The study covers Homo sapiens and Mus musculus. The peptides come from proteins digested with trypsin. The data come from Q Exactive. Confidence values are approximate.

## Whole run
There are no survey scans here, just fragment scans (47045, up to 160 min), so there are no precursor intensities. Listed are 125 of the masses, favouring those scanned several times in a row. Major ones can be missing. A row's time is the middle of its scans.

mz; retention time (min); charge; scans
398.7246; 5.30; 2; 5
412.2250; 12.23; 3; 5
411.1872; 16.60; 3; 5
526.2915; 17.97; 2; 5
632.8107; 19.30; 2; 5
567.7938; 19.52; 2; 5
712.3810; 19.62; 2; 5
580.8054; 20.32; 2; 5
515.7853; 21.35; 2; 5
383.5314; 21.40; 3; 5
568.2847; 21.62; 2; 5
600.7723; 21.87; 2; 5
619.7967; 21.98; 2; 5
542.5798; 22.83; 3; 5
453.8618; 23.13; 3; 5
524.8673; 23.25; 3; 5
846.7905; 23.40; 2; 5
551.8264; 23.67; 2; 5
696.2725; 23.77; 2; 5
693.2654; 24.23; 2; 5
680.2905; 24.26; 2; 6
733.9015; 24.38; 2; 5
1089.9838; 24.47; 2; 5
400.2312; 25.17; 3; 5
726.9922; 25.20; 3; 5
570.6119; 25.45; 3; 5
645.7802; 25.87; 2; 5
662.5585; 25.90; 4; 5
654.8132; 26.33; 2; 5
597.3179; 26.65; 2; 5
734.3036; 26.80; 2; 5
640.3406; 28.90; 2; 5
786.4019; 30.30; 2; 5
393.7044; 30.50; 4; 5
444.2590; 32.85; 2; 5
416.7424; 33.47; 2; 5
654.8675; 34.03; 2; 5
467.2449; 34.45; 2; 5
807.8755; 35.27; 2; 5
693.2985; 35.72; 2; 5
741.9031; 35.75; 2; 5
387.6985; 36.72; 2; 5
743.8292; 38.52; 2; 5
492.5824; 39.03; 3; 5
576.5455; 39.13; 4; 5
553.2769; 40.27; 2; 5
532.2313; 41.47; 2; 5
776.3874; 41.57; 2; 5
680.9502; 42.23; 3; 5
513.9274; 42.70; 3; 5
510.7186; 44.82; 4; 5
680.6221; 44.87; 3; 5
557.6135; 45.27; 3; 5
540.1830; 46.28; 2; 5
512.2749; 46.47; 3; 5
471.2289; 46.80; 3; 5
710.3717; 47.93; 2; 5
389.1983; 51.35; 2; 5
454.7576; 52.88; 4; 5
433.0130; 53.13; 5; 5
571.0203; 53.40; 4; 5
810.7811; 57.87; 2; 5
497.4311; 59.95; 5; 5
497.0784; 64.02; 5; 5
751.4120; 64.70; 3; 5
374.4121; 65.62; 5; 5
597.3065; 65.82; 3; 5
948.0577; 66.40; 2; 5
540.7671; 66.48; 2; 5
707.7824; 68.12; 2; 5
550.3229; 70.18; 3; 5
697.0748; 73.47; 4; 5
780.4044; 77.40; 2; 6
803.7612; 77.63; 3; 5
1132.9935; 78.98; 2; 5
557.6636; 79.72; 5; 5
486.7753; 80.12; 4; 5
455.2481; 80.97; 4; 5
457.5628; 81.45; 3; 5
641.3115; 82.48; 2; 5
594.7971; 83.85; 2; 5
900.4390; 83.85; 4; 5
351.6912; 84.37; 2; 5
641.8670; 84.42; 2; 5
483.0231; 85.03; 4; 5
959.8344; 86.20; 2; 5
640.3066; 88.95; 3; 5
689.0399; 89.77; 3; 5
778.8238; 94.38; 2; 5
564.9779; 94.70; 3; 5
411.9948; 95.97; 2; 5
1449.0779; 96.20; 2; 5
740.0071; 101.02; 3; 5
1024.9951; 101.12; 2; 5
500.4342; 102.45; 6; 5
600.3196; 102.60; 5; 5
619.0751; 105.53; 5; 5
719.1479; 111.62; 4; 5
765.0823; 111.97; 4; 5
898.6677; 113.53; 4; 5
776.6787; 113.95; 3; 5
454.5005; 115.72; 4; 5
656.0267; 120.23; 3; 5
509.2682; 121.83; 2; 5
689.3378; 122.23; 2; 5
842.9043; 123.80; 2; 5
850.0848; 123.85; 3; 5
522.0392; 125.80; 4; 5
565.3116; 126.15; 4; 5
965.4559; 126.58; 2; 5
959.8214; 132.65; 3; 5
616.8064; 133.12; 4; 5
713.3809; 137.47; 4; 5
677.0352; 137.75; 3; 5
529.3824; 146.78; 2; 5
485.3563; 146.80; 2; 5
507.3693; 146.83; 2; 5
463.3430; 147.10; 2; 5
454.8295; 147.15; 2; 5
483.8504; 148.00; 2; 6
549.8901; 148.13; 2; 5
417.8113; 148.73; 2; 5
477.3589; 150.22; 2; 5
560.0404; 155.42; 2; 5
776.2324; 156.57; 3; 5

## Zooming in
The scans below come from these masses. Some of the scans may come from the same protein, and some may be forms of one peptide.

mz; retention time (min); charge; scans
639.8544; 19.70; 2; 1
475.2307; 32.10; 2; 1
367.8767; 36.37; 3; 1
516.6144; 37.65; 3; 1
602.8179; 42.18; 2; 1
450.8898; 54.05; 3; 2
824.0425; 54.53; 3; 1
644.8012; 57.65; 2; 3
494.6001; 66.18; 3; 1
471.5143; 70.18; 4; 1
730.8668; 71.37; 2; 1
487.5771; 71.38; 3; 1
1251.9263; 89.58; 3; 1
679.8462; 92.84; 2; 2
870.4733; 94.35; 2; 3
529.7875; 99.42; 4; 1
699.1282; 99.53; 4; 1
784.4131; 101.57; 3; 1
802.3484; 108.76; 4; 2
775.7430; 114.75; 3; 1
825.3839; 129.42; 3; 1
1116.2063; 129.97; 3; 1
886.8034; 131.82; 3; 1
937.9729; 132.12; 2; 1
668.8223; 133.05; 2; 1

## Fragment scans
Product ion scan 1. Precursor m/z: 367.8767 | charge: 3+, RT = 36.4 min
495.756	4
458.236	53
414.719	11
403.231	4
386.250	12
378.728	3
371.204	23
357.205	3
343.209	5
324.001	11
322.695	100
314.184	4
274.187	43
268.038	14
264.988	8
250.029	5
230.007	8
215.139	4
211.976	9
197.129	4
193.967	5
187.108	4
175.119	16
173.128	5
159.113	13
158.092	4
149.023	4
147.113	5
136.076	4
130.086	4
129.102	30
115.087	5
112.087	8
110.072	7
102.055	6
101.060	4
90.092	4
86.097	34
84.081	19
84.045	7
Marked peaks:
322.695	y5(2+)
458.236	b4
274.187	y2
371.204	y3-H2O
175.119	y1
159.113	a2
414.719	b7(2+)
112.087	Imm-R-NH3
343.209	b3
158.092	y1-NH3
187.108	b2
314.184	y5-NH3(2+)
357.205	b6(2+)
Candidates, best first:
- SVRDVRDVR [almost certain, 99%]
Source protein: Nuclear receptor coactivator 5 (NCOA5, Q9HCD5)

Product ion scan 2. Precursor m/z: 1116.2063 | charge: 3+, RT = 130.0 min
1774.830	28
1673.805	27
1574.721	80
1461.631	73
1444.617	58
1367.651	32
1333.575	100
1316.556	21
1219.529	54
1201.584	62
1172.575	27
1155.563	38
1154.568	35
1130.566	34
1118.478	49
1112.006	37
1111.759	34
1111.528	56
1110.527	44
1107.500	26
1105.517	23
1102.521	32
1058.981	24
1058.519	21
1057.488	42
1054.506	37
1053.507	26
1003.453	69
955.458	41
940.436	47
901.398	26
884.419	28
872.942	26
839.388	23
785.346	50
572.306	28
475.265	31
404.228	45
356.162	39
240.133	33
Marked peaks:
1333.575	y12
1574.721	y14
1461.631	y13
1003.453	y9
1201.584	b11
1444.617	y13-NH3
1219.529	y11
785.346	b7
1118.478	y10
404.228	y3
1110.527	precursor-NH3(3+)
955.458	b9
356.162	b3
1367.651	y25(2+)
1102.521	b10
475.265	y4
884.419	b8
1774.830	y16
1172.575	b21(2+)
1673.805	b15
1316.556	y12-NH3
Candidates, best first:
- C(pyrocam)LVEKGDVAFVKDQTVIQNTDGNNNEAWAK [more likely than not, 70%]
- something unlisted [less likely, 30%]
Source protein: Serotransferrin (TF, Q29443, Bos taurus), a common contaminant, if the peptide is right

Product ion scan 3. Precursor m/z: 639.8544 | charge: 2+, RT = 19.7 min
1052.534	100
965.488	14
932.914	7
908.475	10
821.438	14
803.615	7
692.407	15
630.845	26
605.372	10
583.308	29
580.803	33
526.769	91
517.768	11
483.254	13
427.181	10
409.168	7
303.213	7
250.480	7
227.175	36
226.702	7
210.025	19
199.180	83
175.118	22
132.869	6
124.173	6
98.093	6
Marked peaks:
1052.534	y10
526.769	y10(2+)
199.180	a2
227.175	b2
583.308	y11(2+)
630.845	precursor-H2O(2+)
175.118	y1
692.407	y6
965.488	y9
821.438	y7
483.254	y9(2+)
517.768	y10-H2O(2+)
908.475	y8
605.372	y5
303.213	y2
Candidates, best first:
- LLSGSESSSKKR [almost certain, 99%]
Source protein: Protein FAM133B (FAM133B, Q5BKY9)

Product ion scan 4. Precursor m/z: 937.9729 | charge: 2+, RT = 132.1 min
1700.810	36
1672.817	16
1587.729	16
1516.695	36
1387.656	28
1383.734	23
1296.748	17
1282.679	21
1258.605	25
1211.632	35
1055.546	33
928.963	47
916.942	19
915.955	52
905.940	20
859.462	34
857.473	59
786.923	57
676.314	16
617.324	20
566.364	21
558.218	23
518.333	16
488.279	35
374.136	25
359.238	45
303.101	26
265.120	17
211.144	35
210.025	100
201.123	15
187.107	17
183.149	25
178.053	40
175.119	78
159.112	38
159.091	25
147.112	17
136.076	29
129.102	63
Marked peaks:
175.119	y1
786.923	y15(2+)
928.963	precursor-H2O(2+)
359.238	y3
1516.695	b14
1700.810	b16
488.279	y4
1211.632	y11-NH3
859.462	y7
1055.546	y9-NH3
1387.656	b13
303.101	b2
374.136	b3
1258.605	b12
558.218	b5-H2O
1383.734	y13-NH3
1282.679	y12-NH3
617.324	y5
1587.729	b15
1672.817	a16
Candidates, best first:
- (ac)-MEATTAGVGRLEEEALR [highly likely, 90%]
Source protein: Coiled-coil domain-containing protein 12 (CCDC12, Q8WUD4)

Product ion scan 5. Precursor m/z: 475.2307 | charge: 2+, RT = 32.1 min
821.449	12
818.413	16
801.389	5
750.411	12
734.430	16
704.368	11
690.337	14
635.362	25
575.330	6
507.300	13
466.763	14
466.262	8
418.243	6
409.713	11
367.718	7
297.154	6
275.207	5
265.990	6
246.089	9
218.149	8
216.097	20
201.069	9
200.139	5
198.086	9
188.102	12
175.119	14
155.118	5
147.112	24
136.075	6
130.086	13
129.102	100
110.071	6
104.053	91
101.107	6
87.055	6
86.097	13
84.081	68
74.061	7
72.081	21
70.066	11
Marked peaks:
129.102	y1-H2O
104.053	Imm-M
84.081	Imm-K-NH3
147.112	y1
818.413	y6
130.086	y1-NH3
409.713	y6(2+)
704.368	y5
246.089	b2
575.330	y4
87.055	Imm-N
101.107	Imm-K
275.207	y2
801.389	y6-NH3
Candidates, best first:
- MNENWKK [almost certain, 99%]
Source protein: Protein FAM133B (FAM133B, Q5BKY9) (or a close relative)

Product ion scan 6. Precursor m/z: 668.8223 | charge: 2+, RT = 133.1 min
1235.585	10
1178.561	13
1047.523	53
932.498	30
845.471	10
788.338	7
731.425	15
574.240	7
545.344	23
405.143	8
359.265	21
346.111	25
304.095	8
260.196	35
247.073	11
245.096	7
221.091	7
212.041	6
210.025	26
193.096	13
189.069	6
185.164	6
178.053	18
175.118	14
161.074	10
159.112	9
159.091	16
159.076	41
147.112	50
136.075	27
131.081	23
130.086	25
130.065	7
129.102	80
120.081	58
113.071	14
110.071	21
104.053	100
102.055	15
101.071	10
Marked peaks:
104.053	Imm-M
129.102	y1-H2O
1047.523	y8
147.112	y1
159.076	b2
260.196	y2
932.498	y7
130.086	y1-NH3
131.081	a2
545.344	y4
359.265	y3
159.091	Imm-W
731.425	y5
1178.561	y9
247.073	internal MD
1235.585	y10
845.471	y6
161.074	internal GM-CO
405.143	b4
304.095	internal GMD
574.240	internal SNWW
189.069	internal GM
Candidates, best first:
- TGMDSNWWVLK [almost certain, 99%]
Source protein: Transcription initiation factor TFIID subunit 1 (TAF1, P21675) (or a close relative)

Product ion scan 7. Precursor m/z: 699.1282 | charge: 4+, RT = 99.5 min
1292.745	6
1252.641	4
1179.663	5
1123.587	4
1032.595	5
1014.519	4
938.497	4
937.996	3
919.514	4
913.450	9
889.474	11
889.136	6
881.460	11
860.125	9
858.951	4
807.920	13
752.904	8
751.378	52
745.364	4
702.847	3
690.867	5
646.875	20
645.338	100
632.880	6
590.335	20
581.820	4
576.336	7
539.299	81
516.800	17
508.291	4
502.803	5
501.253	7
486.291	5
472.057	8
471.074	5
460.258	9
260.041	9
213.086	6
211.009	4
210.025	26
Marked peaks:
645.338	y13(2+)
539.299	y11(2+)
751.378	y15(2+)
646.875	b12(2+)
590.335	b11(2+)
516.800	b10(2+)
807.920	y16(2+)
889.474	y26(3+)+i
881.460	y17(2+)
460.258	b9(2+)
860.125	y25(3+)
501.253	y15(3+)
213.086	internal PD
1292.745	b12
889.136	y26(3+)
1179.663	b11
1032.595	b10
938.497	y18(2+)+i
919.514	b9
858.951	b16(2+)
508.291	b10-NH3(2+)
581.820	b11-NH3(2+)
937.996	y18(2+)
702.847	y14(2+)
Candidates, best first:
- KSPRPAGPQLFLPDPDPQRGGPGPGVR [highly likely, 90%]
Source protein: Protein PAXX (PAXX, Q9BUH6)

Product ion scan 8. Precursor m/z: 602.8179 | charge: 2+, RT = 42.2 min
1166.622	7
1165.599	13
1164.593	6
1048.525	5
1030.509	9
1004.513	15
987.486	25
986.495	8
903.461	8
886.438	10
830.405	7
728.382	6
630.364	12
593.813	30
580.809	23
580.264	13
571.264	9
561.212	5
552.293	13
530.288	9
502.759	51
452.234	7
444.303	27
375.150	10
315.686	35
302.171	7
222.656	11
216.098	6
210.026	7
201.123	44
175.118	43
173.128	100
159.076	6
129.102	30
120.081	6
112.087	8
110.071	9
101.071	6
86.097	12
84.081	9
Marked peaks:
173.128	a2
502.759	y9(2+)
201.123	b2
175.118	y1
315.686	y5(2+)
593.813	precursor-H2O(2+)
444.303	y3
987.486	y9-NH3
1004.513	y9
552.293	y10(2+)
86.097	Imm-L/I
630.364	y5
886.438	y8-NH3
375.150	internal TGTD
1030.509	b10
112.087	Imm-R-NH3
986.495	y9-H2O
903.461	y8
302.171	b3
452.234	y8(2+)
159.076	internal TG
Candidates, best first:
- TVTGTDADLRR [almost certain, 99%]
Source protein: Transcription initiation factor TFIID subunit 1 (TAF1, P21675) (or a close relative)

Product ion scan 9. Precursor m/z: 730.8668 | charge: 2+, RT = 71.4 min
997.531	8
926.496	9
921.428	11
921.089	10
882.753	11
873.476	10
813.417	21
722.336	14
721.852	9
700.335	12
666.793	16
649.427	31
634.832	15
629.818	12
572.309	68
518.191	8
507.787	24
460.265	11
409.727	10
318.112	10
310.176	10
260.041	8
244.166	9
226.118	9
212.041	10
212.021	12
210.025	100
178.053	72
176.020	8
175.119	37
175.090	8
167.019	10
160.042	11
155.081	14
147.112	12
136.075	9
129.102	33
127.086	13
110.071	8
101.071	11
Marked peaks:
572.309	y9(2+)
175.119	y1
507.787	y8(2+)
813.417	y6-NH3
629.818	y10(2+)
700.335	y5-NH3
101.071	Imm-Q
460.265	y3
318.112	b3
721.852	precursor-H2O(2+)
926.496	y7-NH3
518.191	b5
175.090	a2
Candidates, best first:
- MADEAILQERER [highly likely, 90%]
Source protein: Nuclear receptor coactivator 5 (NCOA5, Q9HCD5)

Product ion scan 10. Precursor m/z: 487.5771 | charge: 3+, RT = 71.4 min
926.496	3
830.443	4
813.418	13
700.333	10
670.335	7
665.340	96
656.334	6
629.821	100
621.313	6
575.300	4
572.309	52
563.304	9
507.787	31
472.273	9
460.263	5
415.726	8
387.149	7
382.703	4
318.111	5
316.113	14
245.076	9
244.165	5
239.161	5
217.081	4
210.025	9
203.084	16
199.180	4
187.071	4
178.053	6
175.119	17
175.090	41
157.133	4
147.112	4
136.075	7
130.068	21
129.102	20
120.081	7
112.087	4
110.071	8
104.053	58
The same neutral mass as scan 9, at another charge and at about the same time. Recurring here: that scan's b3, y1, y3, y8(2+), y9(2+) and y10(2+).
Marked peaks:
629.821	y10(2+)
665.340	y11(2+)
104.053	Imm-M
572.309	y9(2+)
175.090	a2
507.787	y8(2+)
175.119	y1
203.084	b2
316.113	internal ADE
813.418	y6-NH3
700.333	y5-NH3
472.273	y7(2+)
245.076	internal DE
563.304	y9-H2O(2+)
415.726	y6(2+)
387.149	internal ADEA
621.313	y10-NH3(2+)
656.334	y11-H2O(2+)
460.263	y3
318.111	b3
187.071	internal AD
112.087	Imm-R-NH3
217.081	internal DE-CO
830.443	y6
926.496	y7-NH3
Candidates, best first:
- MADEAILQERER [almost certain, 99%]
Source protein: Nuclear receptor coactivator 5 (NCOA5, Q9HCD5)

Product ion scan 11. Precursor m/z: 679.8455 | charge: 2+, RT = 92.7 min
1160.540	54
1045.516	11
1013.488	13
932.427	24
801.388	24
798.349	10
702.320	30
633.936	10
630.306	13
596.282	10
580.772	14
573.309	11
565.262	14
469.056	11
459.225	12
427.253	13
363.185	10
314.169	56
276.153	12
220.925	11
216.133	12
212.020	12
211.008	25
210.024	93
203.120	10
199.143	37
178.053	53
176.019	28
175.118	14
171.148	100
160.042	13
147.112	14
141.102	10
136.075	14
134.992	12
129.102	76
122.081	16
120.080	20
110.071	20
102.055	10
Marked peaks: no assignments
Candidates, best first: unassigned

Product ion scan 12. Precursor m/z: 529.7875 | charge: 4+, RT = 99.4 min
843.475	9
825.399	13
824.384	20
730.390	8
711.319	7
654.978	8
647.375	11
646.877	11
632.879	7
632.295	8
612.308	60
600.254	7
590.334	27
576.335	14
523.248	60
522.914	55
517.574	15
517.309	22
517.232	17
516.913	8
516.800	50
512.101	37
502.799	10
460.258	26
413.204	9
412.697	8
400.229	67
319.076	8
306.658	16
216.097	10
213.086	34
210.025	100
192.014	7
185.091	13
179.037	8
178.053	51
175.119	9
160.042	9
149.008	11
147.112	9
Against scan 7, the neutral mass is about 677.36 Da lighter. Shared peaks include that scan's b9(2+), b10(2+), b11(2+) and b12(2+). Moved by the same mass, divided by the ion's charge: that scan's y13(2+) to 306.658 (y5(2+) here), y15(2+) to 412.697 (y7(2+) here).
Marked peaks:
400.229	y3
612.308	y5
516.800	b10(2+)
590.334	b11(2+)
460.258	b9(2+)
824.384	y7
306.658	y5(2+)
647.375	b12(2+)+i
646.877	b12(2+)
175.119	y1
412.697	y7(2+)
Candidates, best first:
- KSPRPAGPQLFLPDPDPQR [highly likely, 90%]
Source protein: Protein PAXX (PAXX, Q9BUH6)

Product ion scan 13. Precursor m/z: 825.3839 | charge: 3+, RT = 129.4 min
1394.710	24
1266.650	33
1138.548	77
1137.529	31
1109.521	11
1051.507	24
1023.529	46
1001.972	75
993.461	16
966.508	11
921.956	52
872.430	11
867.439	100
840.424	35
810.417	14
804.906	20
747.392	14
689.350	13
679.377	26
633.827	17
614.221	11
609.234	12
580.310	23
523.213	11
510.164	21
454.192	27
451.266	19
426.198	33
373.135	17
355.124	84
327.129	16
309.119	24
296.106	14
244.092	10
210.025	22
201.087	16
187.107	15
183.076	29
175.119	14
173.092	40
Marked peaks:
867.439	y7
355.124	b4-H2O
1138.548	y10
1001.972	y17(2+)
921.956	y16(2+)
1023.529	y9
173.092	a2
840.424	y15(2+)
1266.650	y11
1137.529	y20(2+)
183.076	b2-H2O
454.192	b5-H2O
679.377	y5
1051.507	y18(2+)
1394.710	y12
580.310	y4
510.164	internal C(cam)YAD
804.906	y14(2+)
451.266	y3
373.135	b4
633.827	y11(2+)
201.087	b2
993.461	y17-NH3(2+)
747.392	y13(2+)
810.417	y6
175.119	y1
689.350	y12-NH3(2+)
966.508	y8
614.221	b6-H2O
244.092	internal AGD
Candidates, best first:
- EAGDVC(cam)YADVQKDGVGMVEYLR [almost certain, 99%]
Source protein: Serine/arginine-rich splicing factor 9 (SRSF9, Q13242)

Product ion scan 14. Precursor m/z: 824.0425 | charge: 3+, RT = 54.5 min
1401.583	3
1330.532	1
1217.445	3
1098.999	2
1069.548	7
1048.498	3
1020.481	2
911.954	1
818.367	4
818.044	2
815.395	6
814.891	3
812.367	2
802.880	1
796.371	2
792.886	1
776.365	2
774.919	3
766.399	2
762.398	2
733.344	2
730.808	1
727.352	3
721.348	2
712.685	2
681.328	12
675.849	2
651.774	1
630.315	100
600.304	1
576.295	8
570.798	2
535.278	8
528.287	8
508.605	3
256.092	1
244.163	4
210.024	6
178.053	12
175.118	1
Marked peaks:
535.278	y10(2+)
1069.548	y10
244.163	y2
818.367	precursor-NH3(3+)
1401.583	b14
1217.445	b12
1048.498	y20(2+)
1098.999	y21(2+)
570.798	y11(2+)
818.044	precursor-H2O(3+)
675.849	y13-H2O(2+)
1330.532	b13
792.886	y15(2+)
911.954	y17(2+)
256.092	b3-H2O
Candidates, best first:
- GSETGSETHESDLAPSDKEAPTPK [highly likely, 90%]
Source protein: Protein PRRC2A (PRRC2A, P48634)

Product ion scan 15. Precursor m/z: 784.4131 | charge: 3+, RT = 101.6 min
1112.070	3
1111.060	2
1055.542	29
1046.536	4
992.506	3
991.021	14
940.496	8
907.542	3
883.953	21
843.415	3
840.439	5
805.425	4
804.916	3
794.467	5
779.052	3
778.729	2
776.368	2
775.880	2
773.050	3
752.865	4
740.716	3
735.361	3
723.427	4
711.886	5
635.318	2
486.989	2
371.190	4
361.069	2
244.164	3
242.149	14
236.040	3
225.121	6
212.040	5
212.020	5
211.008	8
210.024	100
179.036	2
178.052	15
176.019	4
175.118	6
Marked peaks:
1055.542	y20(2+)
883.953	y17(2+)
242.149	b2
991.021	y19(2+)
940.496	y18(2+)
175.118	y1
225.121	b2-NH3
794.467	y7
840.439	y16(2+)
711.886	y13(2+)
805.425	y15(2+)+i
1046.536	y20-H2O(2+)
371.190	b3
723.427	y6
804.916	y15(2+)
843.415	b17(2+)
907.542	y8
778.729	precursor-NH3(3+)
1111.060	y21-NH3(2+)
Candidates, best first:
- LQETLSAADRC(cam)GAALAGHQLIR [almost certain, 99%]
Source protein: DNA-dependent protein kinase catalytic subunit (PRKDC, P78527)

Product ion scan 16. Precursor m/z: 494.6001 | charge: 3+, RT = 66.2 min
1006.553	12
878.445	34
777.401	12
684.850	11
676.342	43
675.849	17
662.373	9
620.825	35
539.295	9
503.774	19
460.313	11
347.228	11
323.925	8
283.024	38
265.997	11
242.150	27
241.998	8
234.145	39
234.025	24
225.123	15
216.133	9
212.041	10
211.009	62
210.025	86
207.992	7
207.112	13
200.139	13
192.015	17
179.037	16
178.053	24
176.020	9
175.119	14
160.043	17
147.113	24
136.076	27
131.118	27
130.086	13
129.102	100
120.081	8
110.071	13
Marked peaks:
129.102	y1-H2O
676.342	y12-NH3(2+)
234.145	y2
620.825	y11(2+)
878.445	y8
242.150	b2
136.076	Imm-Y
147.113	y1
503.774	y9(2+)
675.849	y12-H2O(2+)
225.123	b2-NH3
200.139	internal AK
130.086	y1-NH3
777.401	y7
460.313	y4
347.228	y3
684.850	y12(2+)
662.373	y6
539.295	y10(2+)
216.133	y2-H2O
Candidates, best first:
- IQYAKTDSDIISK [almost certain, 99%]
Source protein: U2 small nuclear ribonucleoprotein B'' (SNRPB2, P08579)

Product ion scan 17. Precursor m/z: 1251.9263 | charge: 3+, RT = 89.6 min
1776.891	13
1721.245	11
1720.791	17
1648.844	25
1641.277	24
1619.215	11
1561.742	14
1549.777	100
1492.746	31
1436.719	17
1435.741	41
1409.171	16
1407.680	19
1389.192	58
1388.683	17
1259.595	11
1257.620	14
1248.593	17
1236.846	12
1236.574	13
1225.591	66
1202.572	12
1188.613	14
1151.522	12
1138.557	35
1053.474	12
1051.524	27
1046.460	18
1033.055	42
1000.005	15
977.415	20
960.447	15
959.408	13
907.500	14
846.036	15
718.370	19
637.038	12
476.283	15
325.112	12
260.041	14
Marked peaks:
1549.777	y17
1225.591	y13
1389.192	y31(2+)
1435.741	y15
1138.557	y12
1492.746	y16
1051.524	y11
1648.844	y18
977.415	b9
718.370	y15(2+)
1720.791	y37(2+)
476.283	y4
907.500	y9
1561.742	y34(2+)
959.408	b9-H2O
1151.522	b25-NH3(2+)
1053.474	b22(2+)
Candidates, best first:
- TVLC(cam)GTC(cam)GQPADKASASGSGAQ(deam)VGGPISSGSSASSVTVTR [about even, 55%]
- something unlisted [about even, 45%]
Source protein: Prelamin-A/C (LMNA, P02545), if the peptide is right

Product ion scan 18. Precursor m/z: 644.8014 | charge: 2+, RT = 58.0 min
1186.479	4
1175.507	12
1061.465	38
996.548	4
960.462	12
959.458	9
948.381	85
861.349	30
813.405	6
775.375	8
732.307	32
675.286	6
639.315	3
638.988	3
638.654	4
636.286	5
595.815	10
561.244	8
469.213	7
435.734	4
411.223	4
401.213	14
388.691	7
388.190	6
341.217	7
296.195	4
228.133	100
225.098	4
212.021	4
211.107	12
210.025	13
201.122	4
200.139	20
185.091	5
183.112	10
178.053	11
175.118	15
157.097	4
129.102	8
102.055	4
Marked peaks:
228.133	b2
948.381	y8
1061.465	y9
732.307	y6
861.349	y7
200.139	a2
175.118	y1
401.213	y3
211.107	b2-NH3
1175.507	y10
183.112	internal IS-H2O
561.244	y4
341.217	b3
675.286	y5
636.286	precursor-NH3(2+)
411.223	b4-NH3
102.055	Imm-E
201.122	internal IS
Candidates, best first:
- INISEGNC(cam)PER [almost certain, 99%]
Source protein: Poly(rC)-binding protein 1 (PCBP1, Q15365) (or a close relative)

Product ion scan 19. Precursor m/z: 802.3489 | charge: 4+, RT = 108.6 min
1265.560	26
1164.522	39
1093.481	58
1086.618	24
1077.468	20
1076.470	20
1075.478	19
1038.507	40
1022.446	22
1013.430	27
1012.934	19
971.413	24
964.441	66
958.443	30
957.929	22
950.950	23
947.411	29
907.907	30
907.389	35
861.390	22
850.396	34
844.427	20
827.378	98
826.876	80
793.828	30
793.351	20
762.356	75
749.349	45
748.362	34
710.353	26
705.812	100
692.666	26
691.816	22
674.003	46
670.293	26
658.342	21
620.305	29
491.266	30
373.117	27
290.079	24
Marked peaks:
705.812	b13(2+)
827.378	b15(2+)+i
826.876	b15(2+)
762.356	b14(2+)
964.441	y8
1093.481	y9
749.349	y6
1164.522	y10
850.396	y7
491.266	y4
620.305	y5
947.411	y8-NH3
1013.430	b18-NH3(2+)
670.293	b12(2+)
1265.560	y11
971.413	b17(2+)
290.079	internal EC(cam)
1012.934	b18-H2O(2+)
1075.478	y9-H2O
Candidates, best first:
- TKC(cam)DRWSGFSGGAIEC(cam)ETAENTEEC(cam)IAK [highly likely, 90%]
Source protein: Serotransferrin (TF, Q29443, Bos taurus), a common contaminant

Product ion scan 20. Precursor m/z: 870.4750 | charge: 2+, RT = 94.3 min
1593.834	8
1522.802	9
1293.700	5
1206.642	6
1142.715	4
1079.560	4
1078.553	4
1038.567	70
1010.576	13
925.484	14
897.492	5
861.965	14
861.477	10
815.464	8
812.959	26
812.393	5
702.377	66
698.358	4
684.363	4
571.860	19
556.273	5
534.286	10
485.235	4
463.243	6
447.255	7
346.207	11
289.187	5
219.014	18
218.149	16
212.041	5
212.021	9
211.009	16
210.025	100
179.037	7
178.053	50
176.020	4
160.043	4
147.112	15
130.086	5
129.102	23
Marked peaks:
1038.567	b10
702.377	y8
812.959	y17(2+)
129.102	y1-H2O
218.149	y2
147.112	y1
925.484	b9
861.965	precursor-NH3(2+)
1010.576	a10
346.207	y4
861.477	precursor-H2O(2+)
534.286	y6
1522.802	b16
1593.834	b17
815.464	y9
447.255	y5
463.243	b9(2+)
1293.700	b13
897.492	a9
130.086	y1-NH3
812.393	b8
289.187	y3
485.235	internal PASTGA
684.363	y8-H2O
698.358	b7
Candidates, best first:
- DGRGALQNIIPASTGAAK [almost certain, 99%]
Source protein: Glyceraldehyde-3-phosphate dehydrogenase (GAPDH, P04406)

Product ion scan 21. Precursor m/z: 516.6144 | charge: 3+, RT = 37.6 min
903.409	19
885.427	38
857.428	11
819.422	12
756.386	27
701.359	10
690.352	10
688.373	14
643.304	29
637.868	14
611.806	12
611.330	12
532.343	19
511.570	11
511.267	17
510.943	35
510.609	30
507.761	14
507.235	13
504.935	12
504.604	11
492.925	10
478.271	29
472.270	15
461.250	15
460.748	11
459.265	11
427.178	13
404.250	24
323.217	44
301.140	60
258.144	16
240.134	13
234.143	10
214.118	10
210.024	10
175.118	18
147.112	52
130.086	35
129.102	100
Marked peaks:
129.102	y1-H2O
147.112	y1
323.217	y6(2+)
510.943	precursor-NH3(3+)
130.086	y1-NH3
510.609	precursor-H2O(3+)
478.271	y13(3+)
404.250	y4
903.409	b8
532.343	y5
258.144	internal GLS
637.868	y11(2+)
240.134	internal GLS-H2O
459.265	y12(3+)
234.143	y2
701.359	b13(2+)
Candidates, best first:
- DGTEKEKDIKGLSK [highly likely, 90%]
Source protein: Protein FAM133B (FAM133B, Q5BKY9)

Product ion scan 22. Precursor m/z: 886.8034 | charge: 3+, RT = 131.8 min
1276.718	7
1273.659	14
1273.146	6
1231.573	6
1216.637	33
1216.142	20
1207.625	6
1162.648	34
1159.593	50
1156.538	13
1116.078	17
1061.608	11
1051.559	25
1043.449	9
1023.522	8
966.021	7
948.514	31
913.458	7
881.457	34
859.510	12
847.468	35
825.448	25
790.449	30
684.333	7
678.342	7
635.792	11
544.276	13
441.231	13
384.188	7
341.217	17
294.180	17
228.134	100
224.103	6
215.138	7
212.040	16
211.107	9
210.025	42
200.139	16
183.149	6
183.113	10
Marked peaks:
228.134	b2
1159.593	y21(2+)
847.468	y8
1162.648	y11
1216.637	y22(2+)+i
948.514	y9
790.449	y7
1051.559	y19(2+)
1216.142	y22(2+)
1116.078	y20(2+)
341.217	b3
294.180	y2
200.139	a2
1273.659	y23(2+)+i
1061.608	y10
635.792	b11(2+)
211.107	b2-NH3
215.138	internal IT
966.021	y17(2+)
384.188	internal PTNA
1273.146	y23(2+)
1207.625	y22-NH3(2+)
Candidates, best first:
- INISEGNC(cam)PERIITLTGPTNAIFK [almost certain, 99%]
Source protein: Poly(rC)-binding protein 1 (PCBP1, Q15365)

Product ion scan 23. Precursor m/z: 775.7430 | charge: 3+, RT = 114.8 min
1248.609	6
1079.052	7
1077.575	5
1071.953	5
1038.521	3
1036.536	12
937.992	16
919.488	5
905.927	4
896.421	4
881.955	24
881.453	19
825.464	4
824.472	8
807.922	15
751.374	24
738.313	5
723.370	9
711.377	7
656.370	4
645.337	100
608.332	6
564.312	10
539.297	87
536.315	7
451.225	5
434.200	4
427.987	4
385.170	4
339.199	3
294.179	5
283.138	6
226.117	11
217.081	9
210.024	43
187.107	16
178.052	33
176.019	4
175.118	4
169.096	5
Compared with scan 7, the neutral mass is about 468.28 Da lighter. The peaks in common include scan 7's y11(2+), y13(2+), y15(2+), y16(2+), y17(2+) and y18(2+). Moved by the same mass: that scan's b10 to 564.312 (b6 here), b11 to 711.377 (b7 here), b12 to 824.472 (b8 here).
Marked peaks:
645.337	y13(2+)
539.297	y11(2+)
881.955	y17(2+)+i
751.374	y15(2+)
881.453	y17(2+)
937.992	y18(2+)
807.922	y16(2+)
1036.536	b10
226.117	b3
564.312	b6
824.472	b8
711.377	b7
1079.052	y21(2+)
536.315	a6
283.138	internal GPQ
1248.609	b12
451.225	b5
1077.575	y11
169.096	b2
175.118	y1
434.200	b5-NH3
339.199	internal PQL
Candidates, best first:
- PAGPQLFLPDPDPQRGGPGPGVR [highly likely, 90%]
Source protein: Protein PAXX (PAXX, Q9BUH6)

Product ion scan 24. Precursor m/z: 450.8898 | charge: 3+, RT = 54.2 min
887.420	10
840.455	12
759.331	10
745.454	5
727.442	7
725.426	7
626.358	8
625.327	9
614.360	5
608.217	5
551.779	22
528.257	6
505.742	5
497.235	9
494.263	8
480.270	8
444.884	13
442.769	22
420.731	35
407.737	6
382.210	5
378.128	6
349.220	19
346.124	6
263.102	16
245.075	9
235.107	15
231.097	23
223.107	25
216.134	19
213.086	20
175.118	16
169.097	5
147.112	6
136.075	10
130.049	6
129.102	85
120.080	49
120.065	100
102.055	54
Marked peaks:
120.065	y1
102.055	y1-H2O
120.080	Imm-F
420.731	b9(2+)
231.097	y2-H2O
551.779	b11(2+)
216.134	b2
263.102	internal DF
235.107	internal DF-CO
444.884	precursor-H2O(3+)
840.455	b9
245.075	internal DE
497.235	internal PAGGVD
626.358	b7
494.263	b10(2+)
725.426	b8
346.124	y3-H2O
378.128	internal DFD
382.210	internal PAGGV
169.097	internal PA
608.217	y5-H2O
Candidates, best first:
- SKKPAGGVDFDET [almost certain, 99%]
Source protein: Protein PAXX (PAXX, Q9BUH6)

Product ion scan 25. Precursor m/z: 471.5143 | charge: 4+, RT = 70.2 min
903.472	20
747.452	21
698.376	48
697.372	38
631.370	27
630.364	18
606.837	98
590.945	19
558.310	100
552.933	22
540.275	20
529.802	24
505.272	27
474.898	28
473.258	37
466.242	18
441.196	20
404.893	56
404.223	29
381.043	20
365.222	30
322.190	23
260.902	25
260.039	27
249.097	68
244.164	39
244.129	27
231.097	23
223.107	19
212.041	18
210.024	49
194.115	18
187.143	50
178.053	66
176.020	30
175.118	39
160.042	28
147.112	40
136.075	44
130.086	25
Marked peaks:
558.310	y10(2+)
606.837	y11(2+)
404.893	y11(3+)
175.118	y1
473.258	y8(2+)
365.222	y6(2+)
404.223	b8-H2O(2+)
529.802	y9(2+)
540.275	b5-H2O
Candidates, best first:
- KGEKDIPGLTDTTVPRR [highly likely, 90%]
Source protein: Small ribosomal subunit protein eS6 (RPS6, P62753)

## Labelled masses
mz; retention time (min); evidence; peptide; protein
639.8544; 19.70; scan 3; LLSGSESSSKKR; FAM133B
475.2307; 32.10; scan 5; MNENWKK; FAM133B (or a close relative)
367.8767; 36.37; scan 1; SVRDVRDVR; NCOA5
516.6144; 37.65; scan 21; DGTEKEKDIKGLSK; FAM133B
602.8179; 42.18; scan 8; TVTGTDADLRR; TAF1 (or a close relative)
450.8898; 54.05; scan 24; SKKPAGGVDFDET; PAXX
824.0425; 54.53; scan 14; GSETGSETHESDLAPSDKEAPTPK; PRRC2A
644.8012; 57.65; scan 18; INISEGNC(cam)PER; PCBP1 (or a close relative)
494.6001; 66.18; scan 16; IQYAKTDSDIISK; SNRPB2
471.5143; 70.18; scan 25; KGEKDIPGLTDTTVPRR; RPS6
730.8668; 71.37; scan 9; MADEAILQERER; NCOA5
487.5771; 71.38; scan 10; MADEAILQERER; NCOA5
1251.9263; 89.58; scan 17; TVLC(cam)GTC(cam)GQPADKASASGSGAQ(deam)VGGPISSGSSASSVTVTR (uncertain); LMNA, if the peptide is right
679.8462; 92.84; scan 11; unknown; -
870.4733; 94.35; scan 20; DGRGALQNIIPASTGAAK; GAPDH
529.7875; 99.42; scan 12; KSPRPAGPQLFLPDPDPQR; PAXX
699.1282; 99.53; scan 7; KSPRPAGPQLFLPDPDPQRGGPGPGVR; PAXX
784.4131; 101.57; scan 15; LQETLSAADRC(cam)GAALAGHQLIR; PRKDC
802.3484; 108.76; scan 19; TKC(cam)DRWSGFSGGAIEC(cam)ETAENTEEC(cam)IAK; TF of Bos taurus, a contaminant
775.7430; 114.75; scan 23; PAGPQLFLPDPDPQRGGPGPGVR; PAXX
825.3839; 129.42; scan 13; EAGDVC(cam)YADVQKDGVGMVEYLR; SRSF9
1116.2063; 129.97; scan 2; C(pyrocam)LVEKGDVAFVKDQTVIQNTDGNNNEAWAK (uncertain); TF of Bos taurus, a contaminant, if the peptide is right
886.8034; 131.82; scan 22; INISEGNC(cam)PERIITLTGPTNAIFK; PCBP1
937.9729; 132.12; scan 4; (ac)-MEATTAGVGRLEEEALR; CCDC12
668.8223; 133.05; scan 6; TGMDSNWWVLK; TAF1 (or a close relative)

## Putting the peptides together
- Scans 1, 9 and 10: 2 peptides of Nuclear receptor coactivator 5 (NCOA5, Q9HCD5). These scans cover residues 77-85 and 316-327 of its 579 residues.
- Scans 3, 5 and 21: 3 peptides of Protein FAM133B (FAM133B, Q5BKY9). These scans cover residues 65-71, 80-91 and 166-179 of its 247 residues. 1 of the peptides could also come from a close relative.
- Scans 6 and 8: 2 peptides of Transcription initiation factor TFIID subunit 1 (TAF1, P21675). These scans cover residues 876-886 and 1008-1018 of its 1893 residues. Each could also come from a close relative.
- Scans 7, 12, 23 and 24: 4 peptides of Protein PAXX (PAXX, Q9BUH6). These scans cover residues 151-177 and 192-204 of its 204 residues.
- Scans 18 and 22: 2 peptides of Poly(rC)-binding protein 1 (PCBP1, Q15365). These scans cover residues 47-70 of its 356 residues. 1 of the peptides could also come from a close relative.